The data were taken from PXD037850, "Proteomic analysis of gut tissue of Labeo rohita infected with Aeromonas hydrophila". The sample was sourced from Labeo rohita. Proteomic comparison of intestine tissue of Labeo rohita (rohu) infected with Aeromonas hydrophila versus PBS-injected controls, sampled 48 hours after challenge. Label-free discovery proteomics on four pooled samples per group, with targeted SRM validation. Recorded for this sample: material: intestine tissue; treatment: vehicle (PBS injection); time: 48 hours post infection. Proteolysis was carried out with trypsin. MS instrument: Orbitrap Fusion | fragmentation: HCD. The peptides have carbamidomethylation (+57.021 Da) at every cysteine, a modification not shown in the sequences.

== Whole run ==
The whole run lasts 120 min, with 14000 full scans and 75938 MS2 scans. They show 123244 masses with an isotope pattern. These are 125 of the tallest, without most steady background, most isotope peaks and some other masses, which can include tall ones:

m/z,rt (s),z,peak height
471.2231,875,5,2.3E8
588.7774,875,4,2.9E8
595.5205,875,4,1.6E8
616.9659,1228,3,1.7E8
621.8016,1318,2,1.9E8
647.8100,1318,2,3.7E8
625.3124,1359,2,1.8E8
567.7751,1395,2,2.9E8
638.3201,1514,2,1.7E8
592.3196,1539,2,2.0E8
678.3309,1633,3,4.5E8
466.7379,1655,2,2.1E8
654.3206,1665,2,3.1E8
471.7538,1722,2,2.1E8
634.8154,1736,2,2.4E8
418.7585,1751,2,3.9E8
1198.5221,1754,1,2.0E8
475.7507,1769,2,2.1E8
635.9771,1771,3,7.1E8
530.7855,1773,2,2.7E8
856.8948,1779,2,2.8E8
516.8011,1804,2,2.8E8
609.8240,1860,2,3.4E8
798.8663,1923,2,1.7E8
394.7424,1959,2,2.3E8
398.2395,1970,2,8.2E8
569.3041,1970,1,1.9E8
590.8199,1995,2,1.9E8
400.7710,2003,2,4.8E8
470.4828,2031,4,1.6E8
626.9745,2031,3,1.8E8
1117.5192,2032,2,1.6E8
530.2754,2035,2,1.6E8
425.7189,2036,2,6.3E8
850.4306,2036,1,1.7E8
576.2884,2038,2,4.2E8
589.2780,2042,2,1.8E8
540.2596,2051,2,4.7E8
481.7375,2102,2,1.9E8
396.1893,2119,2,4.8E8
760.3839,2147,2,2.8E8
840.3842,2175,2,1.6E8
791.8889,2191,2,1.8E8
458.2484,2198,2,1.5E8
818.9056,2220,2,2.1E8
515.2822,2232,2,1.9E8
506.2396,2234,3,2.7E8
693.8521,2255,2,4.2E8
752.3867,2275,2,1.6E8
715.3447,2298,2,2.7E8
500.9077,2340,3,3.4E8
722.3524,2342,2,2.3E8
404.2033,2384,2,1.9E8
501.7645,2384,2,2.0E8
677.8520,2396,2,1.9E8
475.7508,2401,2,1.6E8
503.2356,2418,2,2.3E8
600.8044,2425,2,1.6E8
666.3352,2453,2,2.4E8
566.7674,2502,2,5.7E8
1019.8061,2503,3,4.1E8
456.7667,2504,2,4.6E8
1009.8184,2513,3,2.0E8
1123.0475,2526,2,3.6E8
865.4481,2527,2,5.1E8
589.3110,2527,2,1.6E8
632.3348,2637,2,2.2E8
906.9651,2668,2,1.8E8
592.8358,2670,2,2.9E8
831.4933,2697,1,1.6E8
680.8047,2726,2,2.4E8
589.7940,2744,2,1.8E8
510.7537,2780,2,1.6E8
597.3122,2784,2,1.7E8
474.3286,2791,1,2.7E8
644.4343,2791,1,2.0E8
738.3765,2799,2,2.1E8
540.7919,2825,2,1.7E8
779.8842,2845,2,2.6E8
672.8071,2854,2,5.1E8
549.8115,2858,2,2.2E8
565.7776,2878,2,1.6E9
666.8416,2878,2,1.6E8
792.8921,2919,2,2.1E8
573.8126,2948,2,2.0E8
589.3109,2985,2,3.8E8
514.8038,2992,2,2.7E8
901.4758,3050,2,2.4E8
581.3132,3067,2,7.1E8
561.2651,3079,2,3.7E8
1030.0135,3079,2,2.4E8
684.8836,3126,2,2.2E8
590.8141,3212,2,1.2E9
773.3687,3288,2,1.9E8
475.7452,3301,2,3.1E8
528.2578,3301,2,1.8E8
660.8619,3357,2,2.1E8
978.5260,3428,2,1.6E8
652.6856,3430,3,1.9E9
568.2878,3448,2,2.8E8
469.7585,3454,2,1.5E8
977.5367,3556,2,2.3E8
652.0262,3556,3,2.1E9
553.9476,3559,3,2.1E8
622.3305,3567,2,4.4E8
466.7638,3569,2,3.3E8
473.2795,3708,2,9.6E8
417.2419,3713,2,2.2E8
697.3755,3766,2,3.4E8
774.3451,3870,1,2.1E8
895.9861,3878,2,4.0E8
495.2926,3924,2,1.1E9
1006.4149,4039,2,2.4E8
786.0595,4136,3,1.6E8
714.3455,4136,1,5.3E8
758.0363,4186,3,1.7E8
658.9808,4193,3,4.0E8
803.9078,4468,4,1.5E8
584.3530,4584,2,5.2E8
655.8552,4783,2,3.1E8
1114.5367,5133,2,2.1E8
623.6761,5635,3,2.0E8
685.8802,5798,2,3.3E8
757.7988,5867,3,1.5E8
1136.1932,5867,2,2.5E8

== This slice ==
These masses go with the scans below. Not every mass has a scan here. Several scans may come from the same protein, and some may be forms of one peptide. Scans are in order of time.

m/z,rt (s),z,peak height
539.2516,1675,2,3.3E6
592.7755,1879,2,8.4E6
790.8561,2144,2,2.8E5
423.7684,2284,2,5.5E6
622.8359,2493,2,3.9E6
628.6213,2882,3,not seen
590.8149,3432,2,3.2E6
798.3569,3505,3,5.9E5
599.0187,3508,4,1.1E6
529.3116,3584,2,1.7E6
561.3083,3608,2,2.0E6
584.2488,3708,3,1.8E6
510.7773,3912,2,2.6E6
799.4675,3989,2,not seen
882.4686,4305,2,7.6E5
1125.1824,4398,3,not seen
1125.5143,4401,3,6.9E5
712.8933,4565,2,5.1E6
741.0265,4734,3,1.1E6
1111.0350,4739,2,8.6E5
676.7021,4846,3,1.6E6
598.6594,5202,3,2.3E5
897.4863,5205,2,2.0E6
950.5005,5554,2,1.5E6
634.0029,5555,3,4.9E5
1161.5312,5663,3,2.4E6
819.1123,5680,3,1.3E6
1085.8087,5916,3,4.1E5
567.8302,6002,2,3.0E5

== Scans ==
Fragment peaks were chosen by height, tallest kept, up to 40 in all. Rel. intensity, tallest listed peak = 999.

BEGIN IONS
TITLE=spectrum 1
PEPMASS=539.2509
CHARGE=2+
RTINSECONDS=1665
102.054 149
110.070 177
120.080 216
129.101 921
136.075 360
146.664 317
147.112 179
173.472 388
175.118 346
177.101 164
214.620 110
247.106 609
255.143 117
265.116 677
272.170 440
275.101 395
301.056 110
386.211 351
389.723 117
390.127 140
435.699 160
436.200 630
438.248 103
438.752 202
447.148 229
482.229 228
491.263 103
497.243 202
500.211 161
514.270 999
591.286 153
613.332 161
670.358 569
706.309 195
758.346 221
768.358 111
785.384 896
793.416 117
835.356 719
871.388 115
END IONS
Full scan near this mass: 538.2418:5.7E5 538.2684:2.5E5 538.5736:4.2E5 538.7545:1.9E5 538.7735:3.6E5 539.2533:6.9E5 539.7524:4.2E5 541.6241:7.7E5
ID: EYDGVQNPR
Estimated probability: 0.99
Other contenders: nothing close
Source protein: Membrane-associated progesterone receptor component 2 (H4Q32_011085, A0ABQ8LVE4)
What each peak is: {"175.118": "y1+ +R", "272.170": "y2+ +P", "386.211": "y3+ +N", "514.270": "y4+ +Q", "613.332": "y5+ +V", "670.358": "y6+ +G", "785.384": "y7+ +D", "255.143": "y2-NH3+", "497.243": "y4-NH3+", "768.358": "y7-NH3+", "275.101": "b2-H2O+", "390.127": "b3-H2O+", "447.148": "b4-H2O+", "102.054": "a1+", "265.116": "a2+", "136.075": "Imm-Y"}

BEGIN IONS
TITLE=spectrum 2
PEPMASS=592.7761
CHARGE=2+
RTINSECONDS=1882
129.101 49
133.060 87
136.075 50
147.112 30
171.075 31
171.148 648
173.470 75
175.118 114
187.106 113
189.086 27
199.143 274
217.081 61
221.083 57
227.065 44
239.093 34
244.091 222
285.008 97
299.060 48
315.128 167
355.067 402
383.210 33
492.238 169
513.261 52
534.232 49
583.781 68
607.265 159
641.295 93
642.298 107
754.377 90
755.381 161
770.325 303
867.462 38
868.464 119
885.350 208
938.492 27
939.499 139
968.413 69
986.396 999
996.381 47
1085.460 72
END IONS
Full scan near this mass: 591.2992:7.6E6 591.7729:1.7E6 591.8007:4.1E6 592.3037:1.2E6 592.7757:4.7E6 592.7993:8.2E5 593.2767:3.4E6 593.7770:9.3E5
ID: VVTDYDSTER
Estimated probability: 0.99
Other contenders: nothing close
Source protein: Purine nucleoside phosphorylase (ROHU_026354, A0A498MDC3)
What each peak is: {"175.118": "y1+ +R", "492.238": "y4+ +STE", "607.265": "y5+ +D", "770.325": "y6+ +Y", "885.350": "y7+ +D", "986.396": "y8+ +T", "1085.460": "y9+ +V", "199.143": "b2+ +VV", "534.232": "y9-H2O++", "171.148": "a2+", "171.075": "internal-ST-H2O", "189.086": "internal-ST", "217.081": "internal-TD", "136.075": "Imm-Y"}

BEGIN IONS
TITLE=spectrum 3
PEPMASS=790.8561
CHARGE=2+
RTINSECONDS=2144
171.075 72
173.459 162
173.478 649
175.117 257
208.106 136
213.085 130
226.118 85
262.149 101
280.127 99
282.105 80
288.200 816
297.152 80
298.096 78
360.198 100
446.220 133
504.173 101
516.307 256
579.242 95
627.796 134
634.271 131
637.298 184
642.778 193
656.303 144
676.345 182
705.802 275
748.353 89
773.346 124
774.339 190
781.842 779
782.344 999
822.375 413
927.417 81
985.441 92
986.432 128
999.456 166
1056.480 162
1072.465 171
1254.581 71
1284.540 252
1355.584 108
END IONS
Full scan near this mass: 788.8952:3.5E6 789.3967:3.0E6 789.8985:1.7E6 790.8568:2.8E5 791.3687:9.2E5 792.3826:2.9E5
ID: QPAPDSYGQGGYGQR
Estimated probability: 0.99
Other contenders: nothing close
Source protein: Voltage-dependent L-type calcium channel subunit alpha-1D-like protein (ROHU_018551, A0A498NEY4)
What each peak is: {"175.117": "y1+ +R", "360.198": "y3+ +GQ", "637.298": "y6+ +GGY", "822.375": "y8+ +GQ", "985.441": "y9+ +Y", "1072.465": "y10+ +S", "1284.540": "y12+ +PD", "642.778": "y12++", "1355.584": "y13+ +A", "226.118": "b2+ +QP", "297.152": "b3+ +A", "634.271": "y12-NH3++", "208.106": "b2-H2O+", "280.127": "b3-NH3+", "579.242": "b6-NH3+", "781.842": "precursor-H2O++", "782.344": "precursor-NH3++", "213.085": "internal-PD"}

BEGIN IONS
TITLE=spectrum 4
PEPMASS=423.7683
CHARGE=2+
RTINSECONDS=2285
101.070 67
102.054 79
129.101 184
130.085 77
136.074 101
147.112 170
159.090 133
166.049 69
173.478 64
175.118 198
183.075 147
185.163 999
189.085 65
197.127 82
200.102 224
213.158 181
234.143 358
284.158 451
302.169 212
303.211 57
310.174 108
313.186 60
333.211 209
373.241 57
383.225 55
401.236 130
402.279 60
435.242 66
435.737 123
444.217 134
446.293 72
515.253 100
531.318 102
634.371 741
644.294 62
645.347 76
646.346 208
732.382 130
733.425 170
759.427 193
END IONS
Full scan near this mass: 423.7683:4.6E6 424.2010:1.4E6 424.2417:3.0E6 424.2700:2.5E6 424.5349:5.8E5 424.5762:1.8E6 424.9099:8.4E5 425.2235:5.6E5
ID: LVSTLVSK
Estimated probability: 0.99
Other contenders: nothing close
Source protein: Purine nucleoside phosphorylase (ROHU_026354, A0A498MDC3)
What each peak is: {"147.112": "y1+ +K", "234.143": "y2+ +S", "333.211": "y3+ +V", "446.293": "y4+ +L", "634.371": "y6+ +ST", "213.158": "b2+ +LV", "401.236": "b4+ +ST", "129.101": "y1-H2O+", "130.085": "y1-NH3+", "383.225": "b4-H2O+", "185.163": "a2+", "373.241": "a4+", "189.085": "internal-ST", "284.158": "internal-STL-H2O", "302.169": "internal-STL"}
Likely co-fragmented peptide: AQLAQLDEVKR, charge 3, m/z 424.24; its peaks: y1+ 175.118, b2+ 200.102, y2+ 303.211, b3+ 313.186, y3+ 402.279, y4+ 531.318, y5+ 646.346, y6+ 759.427

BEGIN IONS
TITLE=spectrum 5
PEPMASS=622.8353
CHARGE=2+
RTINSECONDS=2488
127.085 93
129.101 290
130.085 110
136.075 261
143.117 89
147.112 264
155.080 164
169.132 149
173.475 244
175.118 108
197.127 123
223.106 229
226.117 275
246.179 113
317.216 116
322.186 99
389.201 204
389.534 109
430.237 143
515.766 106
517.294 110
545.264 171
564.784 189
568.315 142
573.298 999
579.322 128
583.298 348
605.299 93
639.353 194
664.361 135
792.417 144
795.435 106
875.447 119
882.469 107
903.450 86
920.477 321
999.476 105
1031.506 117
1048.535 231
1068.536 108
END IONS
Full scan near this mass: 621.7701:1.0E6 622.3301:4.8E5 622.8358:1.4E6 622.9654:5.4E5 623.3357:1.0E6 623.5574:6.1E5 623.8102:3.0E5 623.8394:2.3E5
ID: VPQQQFAEAVK
Estimated probability: 0.99
Other contenders: nothing close
Source protein: Cathepsin D-like protein (ROHU_036079, A0A498NLQ0)
What each peak is: {"147.112": "y1+ +K", "246.179": "y2+ +V", "317.216": "y3+ +A", "517.294": "y5+ +AE", "664.361": "y6+ +F", "792.417": "y7+ +Q", "920.477": "y8+ +Q", "1048.535": "y9+ +Q", "573.298": "y10++ +P", "197.127": "b2+ +VP", "999.476": "b9+", "129.101": "y1-H2O+", "130.085": "y1-NH3+", "903.450": "y8-NH3+", "1031.506": "y9-NH3+", "515.766": "y9-H2O++", "564.784": "y10-NH3++", "169.132": "a2+", "226.117": "internal-PQ"}

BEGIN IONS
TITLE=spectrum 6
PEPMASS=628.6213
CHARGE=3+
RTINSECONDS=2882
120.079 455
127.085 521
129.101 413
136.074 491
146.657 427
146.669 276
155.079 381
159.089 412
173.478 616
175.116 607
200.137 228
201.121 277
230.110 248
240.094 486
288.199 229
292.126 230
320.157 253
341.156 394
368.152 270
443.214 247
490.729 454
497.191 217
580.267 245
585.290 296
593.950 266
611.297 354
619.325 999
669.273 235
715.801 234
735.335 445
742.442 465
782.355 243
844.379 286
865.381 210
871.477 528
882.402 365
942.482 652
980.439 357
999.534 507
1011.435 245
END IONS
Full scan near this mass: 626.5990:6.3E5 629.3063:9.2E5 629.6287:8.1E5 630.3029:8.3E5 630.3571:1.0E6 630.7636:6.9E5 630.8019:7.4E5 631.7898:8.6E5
ID: GPWLEQDDVTYHHMR
Estimated probability: 0.99
Other contenders: nothing close
Source protein: NADH dehydrogenase [ubiquinone] 1 alpha subcomplex subunit 10, mitochondrial (ROHU_018813, A0A498NBA5)
What each peak is: {"175.116": "y1+ +R", "443.214": "y3+ +HM", "580.267": "y4+ +H", "844.379": "y6+ +TY", "715.801": "y11++", "865.381": "y13++ +WL", "155.079": "b2+ +GP", "341.156": "b3+ +W", "127.085": "a2+", "136.074": "Imm-Y", "159.089": "Imm-W"}

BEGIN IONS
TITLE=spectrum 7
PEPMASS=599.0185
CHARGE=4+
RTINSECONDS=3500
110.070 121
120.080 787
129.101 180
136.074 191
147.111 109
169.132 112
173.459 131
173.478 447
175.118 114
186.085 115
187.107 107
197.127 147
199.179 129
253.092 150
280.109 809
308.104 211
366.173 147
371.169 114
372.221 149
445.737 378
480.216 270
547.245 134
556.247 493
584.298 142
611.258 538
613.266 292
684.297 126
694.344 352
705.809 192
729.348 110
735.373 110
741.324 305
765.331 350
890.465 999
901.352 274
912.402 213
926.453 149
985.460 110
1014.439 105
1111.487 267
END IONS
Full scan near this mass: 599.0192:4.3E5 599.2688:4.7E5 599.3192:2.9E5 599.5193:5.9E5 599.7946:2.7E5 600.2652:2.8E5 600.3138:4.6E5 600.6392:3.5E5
ID: DHINMPGFAGQNPLCGHNEER
Estimated probability: 0.99
Other contenders: nothing close
Source protein: Purine nucleoside phosphorylase (ROHU_026354, A0A498MDC3)
What each peak is: {"175.118": "y1+ +R", "547.245": "y4+ +NEE", "684.297": "y5+ +H", "741.324": "y6+ +G", "371.169": "y6++", "901.352": "y7+ +C", "1014.439": "y8+ +L", "1111.487": "y9+ +P", "556.247": "y9++", "613.266": "y10++ +N", "705.809": "y12++ +GQ", "253.092": "b2+ +DH", "366.173": "b3+ +I", "480.216": "b4+ +N", "611.258": "b5+ +M", "765.331": "b7+ +PG", "912.402": "b8+ +F", "186.085": "internal-GQ", "110.070": "Imm-H", "120.080": "Imm-F"}

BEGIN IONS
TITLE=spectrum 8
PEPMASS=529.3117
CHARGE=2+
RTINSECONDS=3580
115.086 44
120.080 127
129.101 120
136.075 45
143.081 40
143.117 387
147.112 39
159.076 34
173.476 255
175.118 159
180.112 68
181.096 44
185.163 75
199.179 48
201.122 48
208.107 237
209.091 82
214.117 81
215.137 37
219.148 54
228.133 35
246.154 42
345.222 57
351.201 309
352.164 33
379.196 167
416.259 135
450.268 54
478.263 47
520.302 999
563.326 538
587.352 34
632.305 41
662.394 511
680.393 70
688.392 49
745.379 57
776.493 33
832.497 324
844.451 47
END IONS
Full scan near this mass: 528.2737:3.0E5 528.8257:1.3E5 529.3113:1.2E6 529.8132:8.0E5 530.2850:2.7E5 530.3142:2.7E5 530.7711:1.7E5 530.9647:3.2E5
ID: QPGIVFAVAR
Estimated probability: 0.99
Other contenders: nothing close
Source protein: Cathepsin D-like protein (ROHU_036079, A0A498NLQ0)
What each peak is: {"175.118": "y1+ +R", "246.154": "y2+ +A", "345.222": "y3+ +V", "416.259": "y4+ +A", "563.326": "y5+ +F", "662.394": "y6+ +V", "832.497": "y8+ +GI", "208.107": "b2-H2O+", "209.091": "b2-NH3+", "379.196": "b4-NH3+", "478.263": "b5-NH3+", "520.302": "precursor-H2O++", "120.080": "Imm-F"}

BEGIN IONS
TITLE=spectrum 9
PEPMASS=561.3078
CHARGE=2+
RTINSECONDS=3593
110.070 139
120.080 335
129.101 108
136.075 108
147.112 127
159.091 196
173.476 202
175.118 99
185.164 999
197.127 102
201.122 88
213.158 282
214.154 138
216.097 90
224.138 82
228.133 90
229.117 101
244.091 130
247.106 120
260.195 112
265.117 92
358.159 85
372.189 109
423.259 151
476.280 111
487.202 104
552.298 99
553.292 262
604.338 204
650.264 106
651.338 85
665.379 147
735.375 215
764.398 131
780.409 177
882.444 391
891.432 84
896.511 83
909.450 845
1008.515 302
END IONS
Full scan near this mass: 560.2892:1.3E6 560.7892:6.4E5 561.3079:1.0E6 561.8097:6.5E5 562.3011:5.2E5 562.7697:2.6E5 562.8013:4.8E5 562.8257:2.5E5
ID: IVEDIEYLK
Estimated probability: 0.99
Other contenders: nothing close
Source protein: NADH dehydrogenase [ubiquinone] 1 alpha subcomplex subunit 10, mitochondrial (ROHU_018813, A0A498NBA5)
What each peak is: {"147.112": "y1+ +K", "260.195": "y2+ +L", "423.259": "y3+ +Y", "552.298": "y4+ +E", "665.379": "y5+ +I", "780.409": "y6+ +D", "909.450": "y7+ +E", "1008.515": "y8+ +V", "213.158": "b2+ +IV", "129.101": "y1-H2O+", "891.432": "y7-H2O+", "185.164": "a2+", "201.122": "internal-VE-CO", "229.117": "internal-VE", "358.159": "internal-EDI", "487.202": "internal-EDIE", "136.075": "Imm-Y"}

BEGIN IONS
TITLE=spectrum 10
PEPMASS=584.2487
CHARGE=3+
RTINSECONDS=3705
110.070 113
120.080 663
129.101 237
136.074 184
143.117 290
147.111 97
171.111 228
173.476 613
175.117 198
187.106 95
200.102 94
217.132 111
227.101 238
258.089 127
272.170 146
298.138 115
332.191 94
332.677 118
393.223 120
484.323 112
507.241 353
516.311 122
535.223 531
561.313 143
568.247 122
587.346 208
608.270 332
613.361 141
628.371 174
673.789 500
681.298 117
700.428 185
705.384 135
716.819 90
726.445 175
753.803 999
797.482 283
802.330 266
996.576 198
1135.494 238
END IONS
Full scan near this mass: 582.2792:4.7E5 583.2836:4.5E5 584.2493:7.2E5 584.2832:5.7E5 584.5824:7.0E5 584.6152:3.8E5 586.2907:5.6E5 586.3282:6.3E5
ID: FPCMSDAYDRDFAR
Estimated probability: 0.99
Other contenders: nothing close
Source protein: Purine nucleoside phosphorylase (ROHU_026354, A0A498MDC3)
What each peak is: {"175.117": "y1+ +R", "393.223": "y3+ +FA", "332.677": "y5++ +RD", "507.241": "y8++ +AYD", "608.270": "y10++ +SD", "673.789": "y11++ +M", "753.803": "y12++ +C", "802.330": "y13++ +P", "535.223": "y13+++", "217.132": "a2+", "258.089": "internal-PC", "120.080": "Imm-F", "136.074": "Imm-Y"}
Likely co-fragmented peptide: AVAQALEVIPR, charge 2, m/z 583.85; its peaks: b2+ 171.111, y2+ 272.170, y4+ 484.323, y5+ 613.361, y6+ 726.445, y7+ 797.482, y9+ 996.576

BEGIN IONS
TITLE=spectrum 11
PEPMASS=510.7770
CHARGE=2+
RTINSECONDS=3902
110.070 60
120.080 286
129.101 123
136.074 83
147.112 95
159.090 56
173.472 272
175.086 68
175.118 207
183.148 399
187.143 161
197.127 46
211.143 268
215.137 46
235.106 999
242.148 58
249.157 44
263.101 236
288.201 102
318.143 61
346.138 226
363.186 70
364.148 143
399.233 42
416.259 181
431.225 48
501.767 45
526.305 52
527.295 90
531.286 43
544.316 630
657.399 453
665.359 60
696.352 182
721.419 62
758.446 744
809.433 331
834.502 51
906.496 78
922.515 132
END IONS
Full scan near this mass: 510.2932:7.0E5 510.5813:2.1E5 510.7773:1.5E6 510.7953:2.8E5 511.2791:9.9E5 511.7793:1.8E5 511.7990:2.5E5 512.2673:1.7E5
ID: DFTLQQLR
Estimated probability: 0.99
Other contenders: nothing close
Source protein: Membrane-associated progesterone receptor component 2 (H4Q32_011085, A0ABQ8LVE4)
What each peak is: {"175.118": "y1+ +R", "288.201": "y2+ +L", "416.259": "y3+ +Q", "544.316": "y4+ +Q", "657.399": "y5+ +L", "758.446": "y6+ +T", "263.101": "b2+ +DF", "364.148": "b3+ +T", "399.233": "y3-NH3+", "526.305": "y4-H2O+", "527.295": "y4-NH3+", "346.138": "b3-H2O+", "235.106": "a2+", "501.767": "precursor-H2O++", "187.143": "internal-TL-CO", "197.127": "internal-TL-H2O", "215.137": "internal-TL", "242.148": "internal-LQ", "120.080": "Imm-F"}

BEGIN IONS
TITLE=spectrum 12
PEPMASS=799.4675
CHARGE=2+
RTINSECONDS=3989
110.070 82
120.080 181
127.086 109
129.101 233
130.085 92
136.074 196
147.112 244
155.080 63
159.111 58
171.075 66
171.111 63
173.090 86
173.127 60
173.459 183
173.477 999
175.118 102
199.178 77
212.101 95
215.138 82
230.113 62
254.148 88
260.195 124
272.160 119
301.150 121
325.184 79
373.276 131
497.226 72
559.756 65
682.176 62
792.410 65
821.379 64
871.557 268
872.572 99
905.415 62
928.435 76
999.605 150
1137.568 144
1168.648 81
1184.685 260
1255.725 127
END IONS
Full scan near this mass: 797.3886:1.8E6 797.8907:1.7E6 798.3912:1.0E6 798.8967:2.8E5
ID: IGTAAGQQGLTQVLLK
Estimated probability: 0.99
Other contenders: nothing close
Source protein: Host cell factor 1 (H4Q32_023407, A0ABQ8M8X2)
What each peak is: {"147.112": "y1+ +K", "260.195": "y2+ +L", "373.276": "y3+ +L", "871.557": "y8+", "999.605": "y9+ +Q", "1184.685": "y11+ +GQ", "1255.725": "y12+ +A", "171.111": "b2+ +IG", "272.160": "b3+ +T", "129.101": "y1-H2O+", "130.085": "y1-NH3+", "254.148": "b3-H2O+", "325.184": "b4-H2O+", "212.101": "internal-GTA-H2O", "230.113": "internal-GTA", "301.150": "internal-GTAA"}

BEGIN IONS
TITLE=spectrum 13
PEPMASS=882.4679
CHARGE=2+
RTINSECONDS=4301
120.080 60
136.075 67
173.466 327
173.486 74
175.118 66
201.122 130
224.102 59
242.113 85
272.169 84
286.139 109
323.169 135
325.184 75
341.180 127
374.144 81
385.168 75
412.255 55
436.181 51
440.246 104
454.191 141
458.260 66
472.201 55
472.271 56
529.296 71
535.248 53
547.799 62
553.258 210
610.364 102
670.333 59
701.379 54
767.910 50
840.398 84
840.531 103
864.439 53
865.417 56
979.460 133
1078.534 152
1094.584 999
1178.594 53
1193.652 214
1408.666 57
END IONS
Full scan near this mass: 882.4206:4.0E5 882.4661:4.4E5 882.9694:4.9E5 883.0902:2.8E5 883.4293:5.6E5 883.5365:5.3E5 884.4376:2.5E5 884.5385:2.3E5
ID: (ac)-TSPGSVVPGTTGAPLQPR
Estimated probability: 0.90
Other contenders: nothing close
Source protein: Host cell factor 1 (H4Q32_023407, A0ABQ8M8X2)
What each peak is: {"175.118": "y1+ +R", "272.169": "y2+ +P", "610.364": "y5+ +PLQ", "1094.584": "y11+", "547.799": "y11++", "1193.652": "y12+ +V", "385.168": "b4+", "472.201": "b5+ +S", "670.333": "b7+ +VV", "454.191": "b5-H2O+", "553.258": "b6-H2O+", "224.102": "internal-SPG-H2O", "242.113": "internal-SPG", "341.180": "internal-PGSV", "440.246": "internal-PGSVV"}

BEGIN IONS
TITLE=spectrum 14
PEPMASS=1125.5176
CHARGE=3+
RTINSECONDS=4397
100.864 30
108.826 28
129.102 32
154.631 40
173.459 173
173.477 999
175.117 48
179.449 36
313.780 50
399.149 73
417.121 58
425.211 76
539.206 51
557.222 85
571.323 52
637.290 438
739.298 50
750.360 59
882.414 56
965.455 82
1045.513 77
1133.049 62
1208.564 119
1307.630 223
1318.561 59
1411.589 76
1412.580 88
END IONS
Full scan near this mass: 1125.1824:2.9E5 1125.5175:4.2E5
ID: VTNMVVTHYYVPADDSAVTDDDSGAIPDYSR isolated at M+1
Estimated probability: 0.90
Other contenders: nothing close
Source protein: a variant or close relative of Host cell factor 1 (H4Q32_023407, A0ABQ8M8X2)
What each peak is: {"175.117": "y1+ +R", "425.211": "y3+ +YS", "637.290": "y5+ +PD", "750.360": "y6+ +I", "965.455": "y9+ +SGA", "1411.589": "y13+", "1045.513": "b9+", "1208.564": "b10+ +Y", "1307.630": "b11+ +V", "399.149": "internal-PADD", "1412.580": "y13+ M+1"}

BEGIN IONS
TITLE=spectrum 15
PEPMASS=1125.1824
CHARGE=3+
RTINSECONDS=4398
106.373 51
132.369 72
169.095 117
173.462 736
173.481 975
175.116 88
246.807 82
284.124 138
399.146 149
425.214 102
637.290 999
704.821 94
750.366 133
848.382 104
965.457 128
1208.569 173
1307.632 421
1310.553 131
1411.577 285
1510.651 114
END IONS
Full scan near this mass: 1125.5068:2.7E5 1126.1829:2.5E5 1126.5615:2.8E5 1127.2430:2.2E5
ID: VTNMVVTHYYVPADDSAVTDDDSGAIPDYSR
Estimated probability: 0.90
Other contenders: nothing close
Source protein: a variant or close relative of Host cell factor 1 (H4Q32_023407, A0ABQ8M8X2)
What each peak is: {"175.116": "y1+ +R", "425.214": "y3+ +YS", "637.290": "y5+ +PD", "750.366": "y6+ +I", "965.457": "y9+ +SGA", "1310.553": "y12+ +DDD", "1411.577": "y13+ +T", "1510.651": "y14+ +V", "1208.569": "b10+", "1307.632": "b11+ +V", "169.095": "internal-PA", "284.124": "internal-PAD", "399.146": "internal-PADD"}

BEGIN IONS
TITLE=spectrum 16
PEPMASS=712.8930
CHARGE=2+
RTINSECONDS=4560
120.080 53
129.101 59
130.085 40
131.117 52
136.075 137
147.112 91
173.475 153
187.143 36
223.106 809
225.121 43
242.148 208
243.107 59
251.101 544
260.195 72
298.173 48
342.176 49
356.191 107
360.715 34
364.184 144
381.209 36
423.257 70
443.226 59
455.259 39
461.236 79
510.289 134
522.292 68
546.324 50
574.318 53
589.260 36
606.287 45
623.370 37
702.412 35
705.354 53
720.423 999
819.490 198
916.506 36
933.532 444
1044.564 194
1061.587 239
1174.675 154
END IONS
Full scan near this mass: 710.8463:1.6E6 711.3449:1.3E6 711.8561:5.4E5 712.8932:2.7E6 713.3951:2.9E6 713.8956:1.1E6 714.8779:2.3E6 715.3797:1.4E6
ID: SYLQNVPLSYLK
Estimated probability: 0.99
Other contenders: nothing close
Source protein: NADH dehydrogenase [ubiquinone] 1 alpha subcomplex subunit 10, mitochondrial (ROHU_018813, A0A498NBA5)
What each peak is: {"147.112": "y1+ +K", "260.195": "y2+ +L", "423.257": "y3+ +Y", "510.289": "y4+ +S", "623.370": "y5+ +L", "720.423": "y6+ +P", "360.715": "y6++", "819.490": "y7+ +V", "933.532": "y8+ +N", "1061.587": "y9+ +Q", "1174.675": "y10+ +L", "251.101": "b2+ +SY", "364.184": "b3+ +L", "606.287": "b5+ +QN", "705.354": "b6+ +V", "129.101": "y1-H2O+", "130.085": "y1-NH3+", "702.412": "y6-H2O+", "916.506": "y8-NH3+", "1044.564": "y9-NH3+", "522.292": "y9-H2O++", "589.260": "b5-NH3+", "223.106": "a2+", "242.148": "internal-LQ", "243.107": "internal-QN", "298.173": "internal-PLS", "342.176": "internal-QNV", "356.191": "internal-LQN", "455.259": "internal-LQNV", "461.236": "internal-PLSY", "574.318": "internal-PLSYL", "136.075": "Imm-Y"}

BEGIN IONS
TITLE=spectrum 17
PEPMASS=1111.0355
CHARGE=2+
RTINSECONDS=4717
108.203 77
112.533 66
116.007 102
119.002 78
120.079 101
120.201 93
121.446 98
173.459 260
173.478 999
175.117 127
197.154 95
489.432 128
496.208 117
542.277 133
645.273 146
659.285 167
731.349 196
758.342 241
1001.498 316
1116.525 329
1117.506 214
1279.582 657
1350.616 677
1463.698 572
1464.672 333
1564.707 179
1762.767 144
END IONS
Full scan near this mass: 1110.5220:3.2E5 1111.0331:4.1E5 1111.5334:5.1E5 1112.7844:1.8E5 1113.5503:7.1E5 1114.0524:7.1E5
ID: ISEEAEVLAYDAAQAQDIER
Estimated probability: 0.90
Other contenders: nothing close
Source protein: NADH dehydrogenase [ubiquinone] 1 alpha subcomplex subunit 10, mitochondrial (ROHU_018813, A0A498NBA5)
What each peak is: {"175.117": "y1+ +R", "731.349": "y6+", "1001.498": "y9+ +AAQ", "1116.525": "y10+ +D", "1279.582": "y11+ +Y", "1350.616": "y12+ +A", "1463.698": "y13+ +L", "659.285": "b6+", "758.342": "b7+ +V"}

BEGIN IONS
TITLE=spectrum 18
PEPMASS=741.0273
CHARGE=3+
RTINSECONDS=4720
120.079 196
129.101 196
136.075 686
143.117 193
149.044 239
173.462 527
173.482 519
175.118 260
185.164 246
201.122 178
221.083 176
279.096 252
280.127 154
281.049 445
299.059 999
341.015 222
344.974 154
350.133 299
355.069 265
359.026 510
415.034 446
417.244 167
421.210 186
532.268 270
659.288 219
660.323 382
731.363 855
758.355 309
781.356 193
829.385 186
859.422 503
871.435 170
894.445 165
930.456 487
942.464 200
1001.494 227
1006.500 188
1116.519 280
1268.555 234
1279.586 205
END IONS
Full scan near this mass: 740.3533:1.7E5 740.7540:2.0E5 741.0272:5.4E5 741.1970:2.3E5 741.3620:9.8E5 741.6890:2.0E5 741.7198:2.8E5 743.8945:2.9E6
Same neutral mass as scan 17, at another charge and at about the same time. Shared peaks include that scan's b6+, b7+, y1+, y6+, y9+, y10+ and y11+.
ID: ISEEAEVLAYDAAQAQDIER
Estimated probability: 0.99
Other contenders: nothing close
Source protein: NADH dehydrogenase [ubiquinone] 1 alpha subcomplex subunit 10, mitochondrial (ROHU_018813, A0A498NBA5)
What each peak is: {"175.118": "y1+ +R", "417.244": "y3+ +IE", "532.268": "y4+ +D", "660.323": "y5+ +Q", "731.363": "y6+ +A", "859.422": "y7+ +Q", "930.456": "y8+ +A", "1001.494": "y9+ +A", "1116.519": "y10+ +D", "1279.586": "y11+ +Y", "201.122": "b2+ +IS", "659.288": "b6+", "758.355": "b7+ +V", "871.435": "b8+ +L", "942.464": "b9+ +A", "421.210": "y7-H2O++", "279.096": "internal-YD", "350.133": "internal-AYD", "136.075": "Imm-Y"}

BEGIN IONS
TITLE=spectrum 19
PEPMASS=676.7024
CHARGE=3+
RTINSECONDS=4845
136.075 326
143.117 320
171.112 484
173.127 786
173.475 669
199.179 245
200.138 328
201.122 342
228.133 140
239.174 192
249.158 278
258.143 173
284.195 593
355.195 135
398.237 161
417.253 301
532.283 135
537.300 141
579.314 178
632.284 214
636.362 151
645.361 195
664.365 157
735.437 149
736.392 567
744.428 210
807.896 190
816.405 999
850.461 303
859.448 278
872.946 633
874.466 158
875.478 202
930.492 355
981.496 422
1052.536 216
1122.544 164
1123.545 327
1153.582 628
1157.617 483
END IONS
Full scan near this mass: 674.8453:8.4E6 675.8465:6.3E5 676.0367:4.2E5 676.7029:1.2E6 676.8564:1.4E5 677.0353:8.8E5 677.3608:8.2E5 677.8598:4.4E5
ID: VAIICGSGLGGLADVLDNRK
Estimated probability: 0.99
Other contenders: nothing close
Source protein: Purine nucleoside phosphorylase (ROHU_026354, A0A498MDC3)
What each peak is: {"417.253": "y3+ +NRK", "532.283": "y4+ +D", "645.361": "y5+ +L", "744.428": "y6+ +V", "859.448": "y7+ +D", "930.492": "y8+ +A", "1157.617": "y11+ +GGL", "579.314": "y11++", "664.365": "y13++ +GL", "736.392": "y15++ +GS", "816.405": "y16++ +C", "872.946": "y17++ +I", "171.112": "b2+ +VA", "284.195": "b3+ +I", "807.896": "y16-NH3++", "143.117": "a2+", "228.133": "internal-GLG", "258.143": "internal-SGL"}

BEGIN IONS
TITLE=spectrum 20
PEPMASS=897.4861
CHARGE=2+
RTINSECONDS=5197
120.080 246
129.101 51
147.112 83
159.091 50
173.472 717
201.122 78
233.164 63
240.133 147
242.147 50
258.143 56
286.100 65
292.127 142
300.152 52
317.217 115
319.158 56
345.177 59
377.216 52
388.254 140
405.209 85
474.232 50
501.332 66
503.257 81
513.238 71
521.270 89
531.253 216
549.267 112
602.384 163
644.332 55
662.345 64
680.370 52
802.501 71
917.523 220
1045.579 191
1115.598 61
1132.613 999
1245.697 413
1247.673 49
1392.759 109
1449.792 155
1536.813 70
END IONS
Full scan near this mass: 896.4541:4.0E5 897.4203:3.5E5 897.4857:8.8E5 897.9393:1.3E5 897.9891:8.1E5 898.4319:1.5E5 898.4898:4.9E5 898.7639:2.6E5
ID: GSLSGFISQDTVTLAGLK
Estimated probability: 0.99
Other contenders: nothing close
Source protein: Cathepsin D-like protein (ROHU_036079, A0A498NLQ0)
What each peak is: {"147.112": "y1+ +K", "317.217": "y3+ +GL", "388.254": "y4+ +A", "501.332": "y5+ +L", "602.384": "y6+ +T", "802.501": "y8+ +TV", "917.523": "y9+ +D", "1045.579": "y10+ +Q", "1132.613": "y11+ +S", "1245.697": "y12+ +I", "1392.759": "y13+ +F", "1449.792": "y14+ +G", "1536.813": "y15+ +S", "258.143": "b3+ +GSL", "345.177": "b4+ +S", "549.267": "b6+ +GF", "662.345": "b7+ +I", "129.101": "y1-H2O+", "1115.598": "y11-NH3+", "240.133": "b3-H2O+", "531.253": "b6-H2O+", "644.332": "b7-H2O+", "521.270": "a6+", "201.122": "internal-SL", "242.147": "internal-LAG", "292.127": "internal-SGF", "405.209": "internal-LSGF", "120.080": "Imm-F"}

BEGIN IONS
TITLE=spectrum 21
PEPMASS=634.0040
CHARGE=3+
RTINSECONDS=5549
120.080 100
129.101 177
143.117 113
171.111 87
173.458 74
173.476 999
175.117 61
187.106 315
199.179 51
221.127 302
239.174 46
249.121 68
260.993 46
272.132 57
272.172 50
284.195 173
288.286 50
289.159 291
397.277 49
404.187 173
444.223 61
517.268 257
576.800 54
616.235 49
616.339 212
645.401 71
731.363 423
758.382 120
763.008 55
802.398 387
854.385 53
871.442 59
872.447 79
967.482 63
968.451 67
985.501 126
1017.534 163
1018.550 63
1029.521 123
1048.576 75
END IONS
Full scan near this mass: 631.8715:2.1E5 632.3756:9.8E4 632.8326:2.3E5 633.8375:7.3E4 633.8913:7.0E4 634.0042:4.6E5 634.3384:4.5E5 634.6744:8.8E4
Compared with scan 19, this peptide measures about 128.10 Da lighter. Shared peaks include that scan's b2+ and b3+. Moved by the same mass: that scan's y3+ to 289.159 (y2+ here), y4+ to 404.187 (y3+ here), y5+ to 517.268 (y4+ here), y6+ to 616.339 (y5+ here), y7+ to 731.363 (y6+ here).
ID: VAIICGSGLGGLADVLDNR
Estimated probability: 0.99
Other contenders: nothing close
Source protein: Purine nucleoside phosphorylase (ROHU_026354, A0A498MDC3)
What each peak is: {"175.117": "y1+ +R", "289.159": "y2+ +N", "404.187": "y3+ +D", "517.268": "y4+ +L", "616.339": "y5+ +V", "731.363": "y6+ +D", "802.398": "y7+ +A", "1029.521": "y10+ +GGL", "171.111": "b2+ +VA", "284.195": "b3+ +I", "397.277": "b4+ +I", "758.382": "b8+", "985.501": "b11+ +LGG", "272.132": "y2-NH3+", "967.482": "b11-H2O+", "143.117": "a2+", "444.223": "internal-IICG"}

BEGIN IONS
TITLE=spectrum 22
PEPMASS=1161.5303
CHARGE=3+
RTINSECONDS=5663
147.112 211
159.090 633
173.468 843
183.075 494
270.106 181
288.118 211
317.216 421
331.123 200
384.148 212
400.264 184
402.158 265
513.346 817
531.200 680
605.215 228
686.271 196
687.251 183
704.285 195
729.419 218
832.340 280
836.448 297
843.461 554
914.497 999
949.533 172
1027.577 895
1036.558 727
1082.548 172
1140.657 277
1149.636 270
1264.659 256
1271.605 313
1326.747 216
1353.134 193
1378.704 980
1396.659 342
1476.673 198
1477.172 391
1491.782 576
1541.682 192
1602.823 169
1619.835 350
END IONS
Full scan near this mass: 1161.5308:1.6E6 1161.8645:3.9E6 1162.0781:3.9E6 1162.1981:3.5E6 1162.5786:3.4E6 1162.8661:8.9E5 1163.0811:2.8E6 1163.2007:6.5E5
ID: (ac)-SASNECSYSYEEYKETADWLLANTDIRPK
Estimated probability: 0.99
Other contenders: nothing close
Source protein: Purine nucleoside phosphorylase (ROHU_026354, A0A498MDC3)
What each peak is: {"147.112": "y1+ +K", "400.264": "y3+ +RP", "513.346": "y4+ +I", "729.419": "y6+ +TD", "843.461": "y7+ +N", "914.497": "y8+ +A", "1027.577": "y9+ +L", "1140.657": "y10+ +L", "1326.747": "y11+ +W", "1271.605": "y21++", "1353.134": "y22++ +Y", "1396.659": "y23++ +S", "1476.673": "y24++ +C", "288.118": "b3+ +(ac)-SAS", "402.158": "b4+ +N", "531.200": "b5+ +E", "183.075": "b2-H2O+", "270.106": "b3-H2O+", "384.148": "b4-H2O+", "331.123": "internal-SNE", "159.090": "Imm-W", "1477.172": "y24++ M+1"}

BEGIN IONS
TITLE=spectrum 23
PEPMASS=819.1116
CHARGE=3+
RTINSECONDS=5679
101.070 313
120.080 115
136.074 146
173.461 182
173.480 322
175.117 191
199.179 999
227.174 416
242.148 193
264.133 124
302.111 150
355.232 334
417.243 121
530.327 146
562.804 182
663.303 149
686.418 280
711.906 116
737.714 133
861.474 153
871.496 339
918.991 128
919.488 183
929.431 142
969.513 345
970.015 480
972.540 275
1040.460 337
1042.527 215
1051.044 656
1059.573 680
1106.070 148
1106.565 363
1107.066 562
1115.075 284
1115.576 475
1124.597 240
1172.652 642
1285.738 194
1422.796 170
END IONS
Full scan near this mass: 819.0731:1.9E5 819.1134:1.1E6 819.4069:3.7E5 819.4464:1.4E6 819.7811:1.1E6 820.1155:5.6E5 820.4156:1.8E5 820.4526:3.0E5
ID: LLQYTDAVEHLLSTGQGVILER
Estimated probability: 0.99
Other contenders: nothing close
Source protein: NADH dehydrogenase [ubiquinone] 1 alpha subcomplex subunit 10, mitochondrial (ROHU_018813, A0A498NBA5)
What each peak is: {"175.117": "y1+ +R", "417.243": "y3+ +LE", "530.327": "y4+ +I", "686.418": "y6+ +GV", "871.496": "y8+ +GQ", "972.540": "y9+ +T", "1059.573": "y10+ +S", "1172.652": "y11+ +L", "1285.738": "y12+ +L", "1422.796": "y13+ +H", "711.906": "y13++", "861.474": "y16++ +AVE", "918.991": "y17++ +D", "969.513": "y18++ +T", "1051.044": "y19++ +Y", "1115.075": "y20++ +Q", "227.174": "b2+ +LL", "355.232": "b3+ +Q", "1042.527": "y19-NH3++", "1106.070": "y20-H2O++", "1106.565": "y20-NH3++", "199.179": "a2+", "242.148": "internal-LQ", "101.070": "Imm-Q", "136.074": "Imm-Y", "919.488": "y17++ M+1", "970.015": "y18++ M+1", "1107.066": "y20-NH3++ M+1", "1115.576": "y20++ M+1"}

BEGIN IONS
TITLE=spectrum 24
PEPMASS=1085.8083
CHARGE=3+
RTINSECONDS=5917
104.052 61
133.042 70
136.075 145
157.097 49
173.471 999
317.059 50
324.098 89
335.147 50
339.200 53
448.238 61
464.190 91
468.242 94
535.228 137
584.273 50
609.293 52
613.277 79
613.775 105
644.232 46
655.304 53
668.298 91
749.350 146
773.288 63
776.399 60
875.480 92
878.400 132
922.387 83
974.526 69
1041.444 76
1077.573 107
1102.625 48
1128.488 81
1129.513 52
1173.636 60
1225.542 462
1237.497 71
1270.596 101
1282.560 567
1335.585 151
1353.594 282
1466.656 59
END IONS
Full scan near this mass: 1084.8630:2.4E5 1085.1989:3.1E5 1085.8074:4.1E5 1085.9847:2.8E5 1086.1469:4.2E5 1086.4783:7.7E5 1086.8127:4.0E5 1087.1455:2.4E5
ID: ELGCDSFLQEGVYCMLAGPSYETIAECR
Estimated probability: 0.90
Other contenders: nothing close
Source protein: Purine nucleoside phosphorylase (ROHU_026354, A0A498MDC3)
What each peak is: {"335.147": "y2+ +CR", "464.190": "y3+ +E", "535.228": "y4+ +A", "749.350": "y6+ +TI", "878.400": "y7+ +E", "1041.444": "y8+ +Y", "1128.488": "y9+ +S", "1225.542": "y10+ +P", "613.277": "y10++", "1282.560": "y11+ +G", "1353.594": "y12+ +A", "1466.656": "y13+ +L", "922.387": "b8+", "1335.585": "b12+", "668.298": "y12-H2O++", "644.232": "b6-H2O+", "157.097": "internal-GV", "324.098": "internal-YC", "339.200": "internal-LAGP", "104.052": "Imm-M", "133.042": "Imm-C(cam)", "136.075": "Imm-Y", "613.775": "y10++ M+1"}

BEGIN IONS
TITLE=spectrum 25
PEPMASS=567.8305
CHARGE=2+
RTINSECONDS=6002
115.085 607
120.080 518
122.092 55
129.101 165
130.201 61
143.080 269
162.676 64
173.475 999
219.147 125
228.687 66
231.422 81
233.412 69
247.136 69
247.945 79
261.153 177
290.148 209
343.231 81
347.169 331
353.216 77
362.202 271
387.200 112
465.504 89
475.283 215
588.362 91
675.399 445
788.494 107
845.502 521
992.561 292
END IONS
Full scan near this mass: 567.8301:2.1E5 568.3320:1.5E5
ID: (carb)-VFGLSLITNK
Estimated probability: 0.85
Other contenders: nothing close
Source protein: Purine nucleoside phosphorylase (ROHU_026354, A0A498MDC3)
What each peak is: {"261.153": "y2+ +NK", "362.202": "y3+ +T", "475.283": "y4+ +I", "588.362": "y5+ +L", "675.399": "y6+ +S", "845.502": "y8+ +GL", "992.561": "y9+ +F", "143.080": "b1+ +(carb)-V", "290.148": "b2+ +F", "347.169": "b3+ +G", "129.101": "y1-H2O+", "115.085": "a1+", "120.080": "Imm-F"}

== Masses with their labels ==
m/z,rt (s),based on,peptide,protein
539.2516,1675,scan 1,EYDGVQNPR,Membrane-associated progesterone receptor component 2 (A0ABQ8LVE4)
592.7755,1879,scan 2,VVTDYDSTER,Purine nucleoside phosphorylase (A0A498MDC3)
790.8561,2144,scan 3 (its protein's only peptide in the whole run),QPAPDSYGQGGYGQR,Voltage-dependent L-type calcium channel subunit alpha-1D-like protein (A0A498NEY4) (rests on one peptide)
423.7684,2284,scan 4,LVSTLVSK,Purine nucleoside phosphorylase (A0A498MDC3)
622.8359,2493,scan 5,VPQQQFAEAVK,Cathepsin D-like protein (A0A498NLQ0)
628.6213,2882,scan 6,GPWLEQDDVTYHHMR,"NADH dehydrogenase [ubiquinone] 1 alpha subcomplex subunit 10, mitochondrial (A0A498NBA5)"
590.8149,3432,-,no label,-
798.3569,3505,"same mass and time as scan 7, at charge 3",DHINMPGFAGQNPLCGHNEER,Purine nucleoside phosphorylase (A0A498MDC3)
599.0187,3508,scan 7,DHINMPGFAGQNPLCGHNEER,Purine nucleoside phosphorylase (A0A498MDC3)
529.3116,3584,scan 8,QPGIVFAVAR,Cathepsin D-like protein (A0A498NLQ0)
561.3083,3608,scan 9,IVEDIEYLK,"NADH dehydrogenase [ubiquinone] 1 alpha subcomplex subunit 10, mitochondrial (A0A498NBA5)"
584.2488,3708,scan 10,FPCMSDAYDRDFAR,Purine nucleoside phosphorylase (A0A498MDC3)
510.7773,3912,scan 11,DFTLQQLR,Membrane-associated progesterone receptor component 2 (A0ABQ8LVE4)
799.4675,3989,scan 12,IGTAAGQQGLTQVLLK,Host cell factor 1 (A0ABQ8M8X2)
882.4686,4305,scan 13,(ac)-TSPGSVVPGTTGAPLQPR,Host cell factor 1 (A0ABQ8M8X2)
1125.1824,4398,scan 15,VTNMVVTHYYVPADDSAVTDDDSGAIPDYSR,a variant or close relative of Host cell factor 1 (A0ABQ8M8X2)
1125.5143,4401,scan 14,VTNMVVTHYYVPADDSAVTDDDSGAIPDYSR isolated at M+1,a variant or close relative of Host cell factor 1 (A0ABQ8M8X2)
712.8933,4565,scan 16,SYLQNVPLSYLK,"NADH dehydrogenase [ubiquinone] 1 alpha subcomplex subunit 10, mitochondrial (A0A498NBA5)"
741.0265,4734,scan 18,ISEEAEVLAYDAAQAQDIER,"NADH dehydrogenase [ubiquinone] 1 alpha subcomplex subunit 10, mitochondrial (A0A498NBA5)"
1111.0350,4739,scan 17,ISEEAEVLAYDAAQAQDIER,"NADH dehydrogenase [ubiquinone] 1 alpha subcomplex subunit 10, mitochondrial (A0A498NBA5)"
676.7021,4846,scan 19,VAIICGSGLGGLADVLDNRK,Purine nucleoside phosphorylase (A0A498MDC3)
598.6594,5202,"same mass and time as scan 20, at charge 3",GSLSGFISQDTVTLAGLK,Cathepsin D-like protein (A0A498NLQ0)
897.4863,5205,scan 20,GSLSGFISQDTVTLAGLK,Cathepsin D-like protein (A0A498NLQ0)
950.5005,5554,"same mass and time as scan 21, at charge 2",VAIICGSGLGGLADVLDNR,Purine nucleoside phosphorylase (A0A498MDC3)
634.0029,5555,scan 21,VAIICGSGLGGLADVLDNR,Purine nucleoside phosphorylase (A0A498MDC3)
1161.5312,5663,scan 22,(ac)-SASNECSYSYEEYKETADWLLANTDIRPK,Purine nucleoside phosphorylase (A0A498MDC3)
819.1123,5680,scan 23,LLQYTDAVEHLLSTGQGVILER,"NADH dehydrogenase [ubiquinone] 1 alpha subcomplex subunit 10, mitochondrial (A0A498NBA5)"
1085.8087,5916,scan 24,ELGCDSFLQEGVYCMLAGPSYETIAECR,Purine nucleoside phosphorylase (A0A498MDC3)
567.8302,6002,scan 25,(carb)-VFGLSLITNK,Purine nucleoside phosphorylase (A0A498MDC3)

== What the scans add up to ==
- Scans 1 and 11: 2 peptides of Membrane-associated progesterone receptor component 2 (H4Q32_011085, A0ABQ8LVE4). These scans cover residues 80-96 of its 343 residues.
- Scans 2, 4, 7, 10, 19, 21, 22, 24 and 25: 9 peptides of Purine nucleoside phosphorylase (ROHU_026354, A0A498MDC3). These scans cover residues 2-50, 138-158, 163-176, 184-211, 239-258 and 278-285 of its 286 residues.
- Scans 5, 8 and 20: 3 peptides of Cathepsin D-like protein (ROHU_036079, A0A498NLQ0). These scans cover residues 154-192 of its 375 residues.
- Scans 6, 9, 16, 17, 18 and 23: 5 peptides of NADH dehydrogenase [ubiquinone] 1 alpha subcomplex subunit 10, mitochondrial (ROHU_018813, A0A498NBA5). These scans cover residues 140-161, 224-235, 249-277 and 281-295 of its 355 residues.
- Scans 12, 13, 14 and 15: 3 peptides of Host cell factor 1 (H4Q32_023407, A0ABQ8M8X2) or of its close relatives.